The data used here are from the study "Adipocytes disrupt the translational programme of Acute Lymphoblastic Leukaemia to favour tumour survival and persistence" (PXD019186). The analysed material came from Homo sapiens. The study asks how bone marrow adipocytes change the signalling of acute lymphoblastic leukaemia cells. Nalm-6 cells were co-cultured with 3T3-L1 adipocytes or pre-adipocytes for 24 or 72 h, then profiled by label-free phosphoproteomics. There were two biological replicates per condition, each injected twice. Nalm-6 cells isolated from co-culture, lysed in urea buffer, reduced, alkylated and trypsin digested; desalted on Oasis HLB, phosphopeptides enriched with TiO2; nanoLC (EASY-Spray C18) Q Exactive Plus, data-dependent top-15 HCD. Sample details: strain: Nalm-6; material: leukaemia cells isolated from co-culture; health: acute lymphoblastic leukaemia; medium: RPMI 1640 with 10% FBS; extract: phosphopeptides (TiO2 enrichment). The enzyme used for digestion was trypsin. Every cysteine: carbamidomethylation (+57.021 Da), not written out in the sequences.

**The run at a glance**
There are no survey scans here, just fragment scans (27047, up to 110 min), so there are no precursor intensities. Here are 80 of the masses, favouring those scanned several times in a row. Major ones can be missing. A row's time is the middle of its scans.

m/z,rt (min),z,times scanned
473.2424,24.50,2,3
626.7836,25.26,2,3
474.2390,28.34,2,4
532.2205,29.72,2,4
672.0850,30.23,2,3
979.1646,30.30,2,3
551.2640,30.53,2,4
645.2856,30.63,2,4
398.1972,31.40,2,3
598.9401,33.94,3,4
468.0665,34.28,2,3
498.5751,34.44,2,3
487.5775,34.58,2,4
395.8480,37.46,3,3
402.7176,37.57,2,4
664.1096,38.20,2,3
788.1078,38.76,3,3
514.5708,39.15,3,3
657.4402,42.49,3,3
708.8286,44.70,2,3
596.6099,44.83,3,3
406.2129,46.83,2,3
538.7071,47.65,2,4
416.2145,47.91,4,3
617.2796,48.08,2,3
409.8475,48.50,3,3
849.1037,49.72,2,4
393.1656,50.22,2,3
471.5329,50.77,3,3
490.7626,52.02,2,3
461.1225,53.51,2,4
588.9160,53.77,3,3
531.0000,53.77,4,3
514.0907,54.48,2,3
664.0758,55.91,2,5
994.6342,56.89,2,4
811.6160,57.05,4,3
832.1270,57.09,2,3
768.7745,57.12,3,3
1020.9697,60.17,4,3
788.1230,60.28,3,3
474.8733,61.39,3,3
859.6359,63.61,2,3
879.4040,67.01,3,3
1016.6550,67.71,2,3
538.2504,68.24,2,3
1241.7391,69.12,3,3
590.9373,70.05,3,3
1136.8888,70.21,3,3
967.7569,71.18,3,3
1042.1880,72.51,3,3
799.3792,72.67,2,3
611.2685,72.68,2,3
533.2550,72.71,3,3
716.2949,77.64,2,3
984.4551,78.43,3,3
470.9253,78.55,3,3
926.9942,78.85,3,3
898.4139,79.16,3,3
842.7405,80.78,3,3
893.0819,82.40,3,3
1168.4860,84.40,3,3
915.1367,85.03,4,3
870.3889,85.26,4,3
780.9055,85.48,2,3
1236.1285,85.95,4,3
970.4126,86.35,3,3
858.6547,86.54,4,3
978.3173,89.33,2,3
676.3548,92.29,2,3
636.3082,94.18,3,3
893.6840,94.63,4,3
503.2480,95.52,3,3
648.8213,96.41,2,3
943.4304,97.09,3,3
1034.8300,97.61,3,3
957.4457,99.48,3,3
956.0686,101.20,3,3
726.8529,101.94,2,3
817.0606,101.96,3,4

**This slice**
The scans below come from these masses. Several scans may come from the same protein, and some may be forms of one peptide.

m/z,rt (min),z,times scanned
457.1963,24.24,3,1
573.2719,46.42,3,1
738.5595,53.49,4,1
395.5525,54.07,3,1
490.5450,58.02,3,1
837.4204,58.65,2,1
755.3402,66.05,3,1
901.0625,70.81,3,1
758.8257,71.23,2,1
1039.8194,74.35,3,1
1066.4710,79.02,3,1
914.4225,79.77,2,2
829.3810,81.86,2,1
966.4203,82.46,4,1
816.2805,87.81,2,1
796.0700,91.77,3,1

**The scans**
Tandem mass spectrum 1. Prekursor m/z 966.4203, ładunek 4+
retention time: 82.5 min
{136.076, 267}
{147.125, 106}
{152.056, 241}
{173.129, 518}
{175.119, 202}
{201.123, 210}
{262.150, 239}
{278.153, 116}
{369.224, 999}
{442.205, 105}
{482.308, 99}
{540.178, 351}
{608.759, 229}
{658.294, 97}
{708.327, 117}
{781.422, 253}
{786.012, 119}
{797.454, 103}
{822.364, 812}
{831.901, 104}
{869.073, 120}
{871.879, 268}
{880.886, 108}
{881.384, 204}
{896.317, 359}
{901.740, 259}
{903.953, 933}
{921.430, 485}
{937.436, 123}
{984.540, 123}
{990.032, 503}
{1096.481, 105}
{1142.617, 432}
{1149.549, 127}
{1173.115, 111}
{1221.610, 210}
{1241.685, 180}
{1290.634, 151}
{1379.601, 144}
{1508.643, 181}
First choice: RTS[Phospho]DPSAAVNHVSSTTSLGENYEDDDLVNSDEVMK
Confidence: 0.50
Lower-ranked matches: RT[Phospho]SDPSAAVNHVSSTTSLGENYEDDDLVNSDEVMK 0.35
Ion assignments for the first candidate:
Y immonium	136.076
y2	278.153
b4-H3PO4	442.205
b4	540.178
b11^2	608.759
b12^2	658.294
y6	708.327
y7	822.364
b17-H2O^2	880.886
b17-NH3^2	881.384
y8	921.430
b18-H2O^2	937.436
b21^2	1096.481
y10	1149.549
y12	1379.601
y13	1508.643

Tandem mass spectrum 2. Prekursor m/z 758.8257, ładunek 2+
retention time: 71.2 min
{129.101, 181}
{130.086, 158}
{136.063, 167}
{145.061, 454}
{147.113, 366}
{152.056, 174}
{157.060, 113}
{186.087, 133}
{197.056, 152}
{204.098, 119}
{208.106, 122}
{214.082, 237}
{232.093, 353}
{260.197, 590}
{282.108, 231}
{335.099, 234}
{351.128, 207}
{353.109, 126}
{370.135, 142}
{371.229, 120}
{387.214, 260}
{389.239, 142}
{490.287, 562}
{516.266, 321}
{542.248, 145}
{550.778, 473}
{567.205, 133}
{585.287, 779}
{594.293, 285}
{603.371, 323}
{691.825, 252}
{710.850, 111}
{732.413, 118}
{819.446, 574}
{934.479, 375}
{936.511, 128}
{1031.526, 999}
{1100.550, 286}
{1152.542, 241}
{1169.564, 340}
First choice: SGSSS[Phospho]PDSEITELK
Confidence: 0.99
Ion assignments:
y1-H2O	129.101
y1-NH3	130.086
b2	145.061
y1	147.113
a3	204.098
b3-H2O	214.082
b3	232.093
y2	260.197
y3-H2O	371.229
y3	389.239
y4	490.287
y9^2	516.266
internal-PDSEI	542.248
y10-H3PO4^2	550.778
y11-H3PO4^2	594.293
y5	603.371
y6	732.413
y7	819.446
y8	934.479
y9	1031.526
y10-H3PO4	1100.550

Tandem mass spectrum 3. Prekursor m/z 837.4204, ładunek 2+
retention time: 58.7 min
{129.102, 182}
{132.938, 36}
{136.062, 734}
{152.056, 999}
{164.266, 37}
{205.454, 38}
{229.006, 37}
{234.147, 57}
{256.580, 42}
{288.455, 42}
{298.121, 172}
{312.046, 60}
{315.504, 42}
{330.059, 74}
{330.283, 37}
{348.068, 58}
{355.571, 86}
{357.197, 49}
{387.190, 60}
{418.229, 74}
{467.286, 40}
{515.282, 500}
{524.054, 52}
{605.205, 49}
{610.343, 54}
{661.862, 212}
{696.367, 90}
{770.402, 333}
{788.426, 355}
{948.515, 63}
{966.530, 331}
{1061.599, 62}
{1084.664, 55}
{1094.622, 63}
First choice: LAS[Phospho]PMKPVPGTPPSSK
Confidence: 0.99
Ion assignments:
y1-H2O	129.102
y2	234.147
internal-PMK	357.197
y4	418.229
y5	515.282
b6-H3PO4	610.343
y13^2	661.862
y14-H3PO4^2	696.367
y8	770.402
parent-H3PO4^2	788.426
y10-H2O	948.515
y10	966.530
y11	1094.622

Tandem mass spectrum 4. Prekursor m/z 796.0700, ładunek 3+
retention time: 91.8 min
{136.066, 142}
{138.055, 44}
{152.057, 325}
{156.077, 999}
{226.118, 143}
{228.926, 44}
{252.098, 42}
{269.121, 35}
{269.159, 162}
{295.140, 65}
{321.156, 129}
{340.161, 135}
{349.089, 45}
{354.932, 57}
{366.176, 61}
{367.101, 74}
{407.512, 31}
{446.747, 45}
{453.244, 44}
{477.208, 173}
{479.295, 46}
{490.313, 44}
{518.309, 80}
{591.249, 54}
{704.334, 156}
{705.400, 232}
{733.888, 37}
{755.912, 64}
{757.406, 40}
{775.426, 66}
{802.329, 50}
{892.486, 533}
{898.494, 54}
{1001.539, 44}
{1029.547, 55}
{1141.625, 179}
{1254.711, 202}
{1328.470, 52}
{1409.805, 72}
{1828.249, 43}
First choice: QAS[Phospho]PQNLGTPGLLHPQTSPLLH
Confidence: 0.75
Lower-ranked matches: QASPQNLGT[Phospho]PGLLHPQTSPLLH 0.15
Ion assignments for the first candidate:
y1	156.077
internal-PQ	226.118
b3-H3PO4	269.121
y2	269.159
internal-PQN	340.161
b3-H2O	349.089
b4-H3PO4	366.176
b3	367.101
y8^2	446.747
internal-PQNL	453.244
y4	479.295
internal-PGLLH	518.309
y13^2	705.400
y14^2	755.912
y15-H2O^2	775.426
y8	892.486
y19-H2O^2	1001.539
y9	1029.547
y13	1409.805

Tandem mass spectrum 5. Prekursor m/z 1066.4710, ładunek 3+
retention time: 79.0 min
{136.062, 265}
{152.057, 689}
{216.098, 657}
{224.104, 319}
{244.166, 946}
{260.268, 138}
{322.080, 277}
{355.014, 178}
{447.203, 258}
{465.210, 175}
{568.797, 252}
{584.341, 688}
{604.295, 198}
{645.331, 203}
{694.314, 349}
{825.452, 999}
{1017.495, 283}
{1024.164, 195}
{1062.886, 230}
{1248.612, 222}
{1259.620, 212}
First choice: TNLTSQSSTTNLPGS[Phospho]PGSPGSPGS[Phospho]PGSPGSVPK
Confidence: 0.15
Lower-ranked matches: TNLTSQSSTTNLPGS[Phospho]PGSPGS[Phospho]PGSPGSPGSVPK 0.10; TNLTSQSSTTNLPGSPGS[Phospho]PGSPGS[Phospho]PGSPGSVPK 0.10; TNLTSQSSTTNLPGSPGS[Phospho]PGS[Phospho]PGSPGSPGSVPK 0.10; another sequence or form 0.55
Ion assignments for the first candidate:
b2	216.098
y2	244.166
internal-PGS[Phospho]	322.080
y6	584.341
b6	645.331
y15^2	694.314
y9	825.452
b12	1248.612

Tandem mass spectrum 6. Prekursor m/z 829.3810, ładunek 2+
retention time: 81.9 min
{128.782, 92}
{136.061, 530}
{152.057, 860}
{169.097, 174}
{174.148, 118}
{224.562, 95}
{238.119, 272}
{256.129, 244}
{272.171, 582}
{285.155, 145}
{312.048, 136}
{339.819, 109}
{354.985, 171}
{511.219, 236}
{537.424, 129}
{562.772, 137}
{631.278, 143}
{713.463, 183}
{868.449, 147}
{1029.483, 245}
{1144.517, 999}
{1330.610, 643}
First choice: APSASVDSSLY[Phospho]NLPR as its M+1 isotope
Confidence: 0.65
Lower-ranked matches: another sequence or form 0.35
Ion assignments:
b2	169.097
b3-H2O	238.119
b3	256.129
y2	272.171
y8	1029.483
y9	1144.517
y11	1330.610

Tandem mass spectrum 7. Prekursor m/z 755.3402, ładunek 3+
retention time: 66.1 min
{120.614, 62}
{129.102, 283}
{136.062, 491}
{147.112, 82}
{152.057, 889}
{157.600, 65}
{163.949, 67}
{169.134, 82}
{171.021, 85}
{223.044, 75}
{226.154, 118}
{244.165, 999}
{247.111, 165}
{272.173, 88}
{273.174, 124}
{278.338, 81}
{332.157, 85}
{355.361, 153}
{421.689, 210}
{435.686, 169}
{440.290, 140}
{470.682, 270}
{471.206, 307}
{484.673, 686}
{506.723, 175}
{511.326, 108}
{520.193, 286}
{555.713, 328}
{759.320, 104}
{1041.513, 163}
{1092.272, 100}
First choice: [Gln->pyro-Glu]-QS[Phospho]PFHGNHAAINQCQAPVPK
Confidence: 0.90
Ion assignments:
y1-H2O	129.102
y1	147.112
y2-H2O	226.154
y2	244.165
b8-H3PO4^2	435.686
y4	440.290
b9-H3PO4^2	471.206
b8^2	484.673
b10-H3PO4^2	506.723
y5	511.326
b9^2	520.193
b10^2	555.713
y9	1041.513

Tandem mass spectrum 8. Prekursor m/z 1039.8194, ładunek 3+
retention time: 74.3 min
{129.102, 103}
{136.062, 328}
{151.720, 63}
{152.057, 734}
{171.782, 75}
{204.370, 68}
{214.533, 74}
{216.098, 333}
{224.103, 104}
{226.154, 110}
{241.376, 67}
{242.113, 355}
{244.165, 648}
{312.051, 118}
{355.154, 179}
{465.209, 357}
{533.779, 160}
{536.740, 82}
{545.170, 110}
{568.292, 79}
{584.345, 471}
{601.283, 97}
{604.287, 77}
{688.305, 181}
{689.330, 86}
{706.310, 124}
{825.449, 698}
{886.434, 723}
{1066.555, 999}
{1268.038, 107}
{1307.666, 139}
First choice: TNLTSQSSTTNLPGSPGS[Phospho]PGSPGSPGSPGSVPK
Confidence: 0.30
Lower-ranked matches: TNLTSQSSTTNLPGS[Phospho]PGSPGSPGSPGSPGSVPK 0.25; another sequence or form 0.45
Ion assignments for the first candidate:
y1-H2O	129.102
b2	216.098
internal-PGS-H2O	224.103
y2-H2O	226.154
internal-PGS	242.113
y2	244.165
y12^2	533.779
y13-H2O^2	568.292
y6	584.345
y9	825.449
y21-H3PO4^2	886.434
y12	1066.555
y15	1307.666

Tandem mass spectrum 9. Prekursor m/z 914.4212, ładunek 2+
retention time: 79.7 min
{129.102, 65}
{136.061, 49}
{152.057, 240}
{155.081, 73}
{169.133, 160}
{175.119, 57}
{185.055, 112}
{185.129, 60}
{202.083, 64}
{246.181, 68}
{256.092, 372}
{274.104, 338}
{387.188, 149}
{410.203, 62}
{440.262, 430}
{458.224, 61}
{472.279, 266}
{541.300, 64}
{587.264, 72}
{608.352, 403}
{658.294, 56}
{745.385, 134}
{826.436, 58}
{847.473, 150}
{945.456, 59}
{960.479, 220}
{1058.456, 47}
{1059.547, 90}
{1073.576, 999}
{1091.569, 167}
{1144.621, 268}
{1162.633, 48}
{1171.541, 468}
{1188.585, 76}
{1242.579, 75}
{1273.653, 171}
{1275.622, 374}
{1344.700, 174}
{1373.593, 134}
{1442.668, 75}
First choice: not identified

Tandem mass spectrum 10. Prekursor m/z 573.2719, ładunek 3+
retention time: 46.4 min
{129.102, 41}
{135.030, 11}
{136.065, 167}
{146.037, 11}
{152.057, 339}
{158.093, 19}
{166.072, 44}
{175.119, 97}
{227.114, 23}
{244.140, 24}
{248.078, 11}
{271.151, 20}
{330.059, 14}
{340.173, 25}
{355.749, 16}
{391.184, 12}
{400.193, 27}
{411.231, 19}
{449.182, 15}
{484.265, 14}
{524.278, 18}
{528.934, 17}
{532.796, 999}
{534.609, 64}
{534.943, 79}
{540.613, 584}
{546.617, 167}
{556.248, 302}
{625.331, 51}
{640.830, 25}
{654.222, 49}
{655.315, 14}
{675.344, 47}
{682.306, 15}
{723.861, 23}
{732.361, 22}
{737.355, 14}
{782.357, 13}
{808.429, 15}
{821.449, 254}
First choice: RNS[Phospho]TDSRPVSVTYR
Confidence: 0.98
Ion assignments:
y1-NH3	158.093
y1	175.119
internal-SR	244.140
b2	271.151
b3-H3PO4	340.173
b7-H3PO4^2	400.193
y7^2	411.231
b7^2	449.182
y9-NH3^2	524.278
y9^2	532.796
parent-H3PO4^3	540.613
b5-H3PO4	556.248
y5	625.331
y11^2	640.830
b5	654.222
y12-H3PO4^2	675.344
b12-NH3^2	682.306
y13-H3PO4^2	732.361
y7	821.449

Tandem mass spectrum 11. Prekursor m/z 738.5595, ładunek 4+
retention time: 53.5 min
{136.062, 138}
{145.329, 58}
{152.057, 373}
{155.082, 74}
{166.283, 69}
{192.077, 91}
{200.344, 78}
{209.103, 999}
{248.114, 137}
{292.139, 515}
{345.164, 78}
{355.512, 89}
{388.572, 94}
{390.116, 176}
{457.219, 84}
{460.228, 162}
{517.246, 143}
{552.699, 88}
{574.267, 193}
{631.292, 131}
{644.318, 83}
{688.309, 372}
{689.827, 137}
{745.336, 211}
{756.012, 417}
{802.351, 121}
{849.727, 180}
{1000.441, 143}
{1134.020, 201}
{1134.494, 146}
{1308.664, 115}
First choice: AHT[Phospho]PT[Phospho]PGIYMGRPTHSGGGGGGGGGGGGGGGGR
Confidence: 0.40
Lower-ranked matches: AHT[Phospho]PTPGIYMGRPTHS[Phospho]GGGGGGGGGGGGGGGGR 0.25; AHT[Phospho]PTPGIYMGRPT[Phospho]HSGGGGGGGGGGGGGGGGR 0.10; AHT[Phospho]PTPGIY[Phospho]MGRPTHSGGGGGGGGGGGGGGGGR 0.10
Ion assignments for the first candidate:
internal-PG	155.082
b2	209.103
b3-H3PO4	292.139
b3	390.116
y6	460.228
y7	517.246
y8	574.267
y9	631.292
y10	688.309
y11	745.336
y12	802.351
b9-H3PO4	1000.441
y28-NH3^2	1134.020

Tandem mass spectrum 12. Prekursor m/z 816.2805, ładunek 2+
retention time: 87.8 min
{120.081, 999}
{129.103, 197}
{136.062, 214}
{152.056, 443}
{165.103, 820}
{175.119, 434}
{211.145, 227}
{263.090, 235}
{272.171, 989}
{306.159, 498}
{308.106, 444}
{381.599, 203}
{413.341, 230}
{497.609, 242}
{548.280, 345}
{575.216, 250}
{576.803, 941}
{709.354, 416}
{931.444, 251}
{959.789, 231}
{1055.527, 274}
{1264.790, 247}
First choice: FCES[Phospho]PTS[Phospho]DLEMR
Confidence: 0.55
Lower-ranked matches: FCES[Phospho]PT[Phospho]SDLEMR 0.30
Ion assignments for the first candidate:
F immonium	120.081
y1	175.119
y2	306.159
b2	308.106
y4	548.280

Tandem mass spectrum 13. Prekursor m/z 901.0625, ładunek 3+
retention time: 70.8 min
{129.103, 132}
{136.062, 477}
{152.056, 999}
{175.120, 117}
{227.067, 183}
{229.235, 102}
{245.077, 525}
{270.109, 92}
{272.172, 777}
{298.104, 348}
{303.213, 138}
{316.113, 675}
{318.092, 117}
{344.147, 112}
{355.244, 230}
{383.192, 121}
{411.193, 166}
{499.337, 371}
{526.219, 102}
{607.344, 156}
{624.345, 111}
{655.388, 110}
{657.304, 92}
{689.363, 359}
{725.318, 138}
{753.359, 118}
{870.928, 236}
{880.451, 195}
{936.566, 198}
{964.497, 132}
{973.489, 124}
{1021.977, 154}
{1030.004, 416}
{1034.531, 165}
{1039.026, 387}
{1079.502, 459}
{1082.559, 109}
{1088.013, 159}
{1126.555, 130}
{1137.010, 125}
First choice: EDALDDSVSSSSVHAS[Phospho]PLASS[Phospho]PVRK
Confidence: 0.55
Lower-ranked matches: EDALDDSVSSSSVHAS[Phospho]PLAS[Phospho]SPVRK 0.10; EDALDDSVSSSS[Phospho]VHASPLASS[Phospho]PVRK 0.10; EDALDDSVS[Phospho]SSSVHASPLASS[Phospho]PVRK 0.05; another sequence or form 0.20
Ion assignments for the first candidate:
y1-H2O	129.103
b2-H2O	227.067
b2	245.077
b3-H2O	298.104
y2	303.213
b3	316.113
internal-DDS	318.092
internal-LDD	344.147
b4-H2O	411.193
y4	499.337
b5-H2O	526.219
y6-H3PO4	655.388
y6	753.359
y9-H3PO4	936.566
y19^2	1021.977
y9	1034.531
y20^2	1079.502
y21-H3PO4^2	1088.013
y21^2	1137.010

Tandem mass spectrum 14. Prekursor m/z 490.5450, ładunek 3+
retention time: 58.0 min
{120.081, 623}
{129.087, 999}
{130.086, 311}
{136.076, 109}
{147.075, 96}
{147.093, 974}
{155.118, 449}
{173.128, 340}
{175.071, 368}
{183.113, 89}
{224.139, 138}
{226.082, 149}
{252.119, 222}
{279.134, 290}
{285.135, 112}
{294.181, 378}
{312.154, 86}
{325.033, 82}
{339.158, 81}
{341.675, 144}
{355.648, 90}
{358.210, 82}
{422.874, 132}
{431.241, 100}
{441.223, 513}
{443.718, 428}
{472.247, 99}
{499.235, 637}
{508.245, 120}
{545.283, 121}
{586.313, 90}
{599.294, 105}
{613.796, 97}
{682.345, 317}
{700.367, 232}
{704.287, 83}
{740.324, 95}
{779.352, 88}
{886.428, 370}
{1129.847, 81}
First choice: SSS[Phospho]LEGFHNHFK
Confidence: 0.98
Ion assignments:
F immonium	120.081
y1-NH3	130.086
a2	147.075
b2	175.071
internal-FH	285.135
y2	294.181
y5^2	341.675
y3	431.241
y7^2	443.718
y8-H2O^2	499.235
y8^2	508.245
y4	545.283
y10-H3PO4^2	599.294
y5	682.345
y7	886.428

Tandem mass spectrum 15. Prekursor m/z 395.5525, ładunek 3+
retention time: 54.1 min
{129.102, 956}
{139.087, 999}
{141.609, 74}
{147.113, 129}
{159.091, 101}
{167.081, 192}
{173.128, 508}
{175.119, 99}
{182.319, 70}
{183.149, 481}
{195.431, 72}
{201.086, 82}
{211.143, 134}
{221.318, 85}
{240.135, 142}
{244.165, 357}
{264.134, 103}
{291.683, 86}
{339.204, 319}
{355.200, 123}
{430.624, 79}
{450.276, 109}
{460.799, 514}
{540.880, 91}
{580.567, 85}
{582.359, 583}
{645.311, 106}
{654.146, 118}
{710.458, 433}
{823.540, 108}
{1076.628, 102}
First choice: S[Phospho]PPLKPIQPK
Confidence: 0.99
Ion assignments:
y1-H2O	129.102
y1	147.113
b2-H3PO4	167.081
y2	244.165
b3-H3PO4	264.134
y5^2	291.683
internal-PIQ	339.204
y3-NH3	355.200
y8^2	460.799
y5	582.359
y6	710.458
y7	823.540

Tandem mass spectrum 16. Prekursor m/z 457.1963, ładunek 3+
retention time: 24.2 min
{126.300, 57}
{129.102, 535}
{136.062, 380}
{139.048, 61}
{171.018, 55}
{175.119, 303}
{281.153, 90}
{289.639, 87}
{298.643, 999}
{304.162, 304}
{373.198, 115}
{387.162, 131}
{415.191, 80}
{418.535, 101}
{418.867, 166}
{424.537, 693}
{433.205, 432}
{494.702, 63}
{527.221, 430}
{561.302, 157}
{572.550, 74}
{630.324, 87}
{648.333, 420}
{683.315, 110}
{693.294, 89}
First choice: DRDAS[Phospho]PSKEER
Confidence: 0.99
Ion assignments:
y1	175.119
y4^2	281.153
y2	304.162
y6^2	373.198
b3	387.162
y3-H2O	415.191
parent-H3PO4^3	424.537
y3	433.205
b5-H3PO4	527.221
y4	561.302
y5-H2O	630.324
y5	648.333

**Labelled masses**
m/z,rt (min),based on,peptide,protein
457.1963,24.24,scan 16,DRDAS[Phospho]PSKEER,DDX23
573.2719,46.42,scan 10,RNS[Phospho]TDSRPVSVTYR,WDR20
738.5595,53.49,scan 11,AHT[Phospho]PT[Phospho]PGIYMGRPTHSGGGGGGGGGGGGGGGGR (site uncertain),TRA2A
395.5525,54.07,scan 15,S[Phospho]PPLKPIQPK,ZNF608
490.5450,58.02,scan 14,SSS[Phospho]LEGFHNHFK,GAB1
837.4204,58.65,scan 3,LAS[Phospho]PMKPVPGTPPSSK,MED1
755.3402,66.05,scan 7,[Gln->pyro-Glu]-QS[Phospho]PFHGNHAAINQCQAPVPK,FAM117B
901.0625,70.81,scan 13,EDALDDSVSSSSVHAS[Phospho]PLASS[Phospho]PVRK (uncertain),"RANBP2 (or a close relative), if the peptide is right"
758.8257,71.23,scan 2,SGSSS[Phospho]PDSEITELK,CTPS1
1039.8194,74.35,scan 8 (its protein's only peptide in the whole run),TNLTSQSSTTNLPGSPGS[Phospho]PGSPGSPGSPGSVPK (only a guess),"PPP4R3A, if the peptide is right (rests on one peptide)"
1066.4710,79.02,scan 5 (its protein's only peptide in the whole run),TNLTSQSSTTNLPGS[Phospho]PGSPGSPGS[Phospho]PGSPGSVPK (only a guess),"PPP4R3A, if the peptide is right (rests on one peptide)"
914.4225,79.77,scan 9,unlabelled,-
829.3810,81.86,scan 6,APSASVDSSLY[Phospho]NLPR as its M+1 isotope (uncertain),"GAB1, if the peptide is right"
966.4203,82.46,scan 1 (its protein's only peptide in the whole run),RTS[Phospho]DPSAAVNHVSSTTSLGENYEDDDLVNSDEVMK (site uncertain),ATL2 (rests on one peptide)
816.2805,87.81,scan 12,FCES[Phospho]PTS[Phospho]DLEMR (site uncertain),ZNF608
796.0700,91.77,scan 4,QAS[Phospho]PQNLGTPGLLHPQTSPLLH (site uncertain),CAD

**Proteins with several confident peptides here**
- Scans 12 and 15: 2 peptides of Zinc finger protein 608 (ZNF608, Q9ULD9). These scans cover residues 418-429 and 782-791 of its 1512 residues.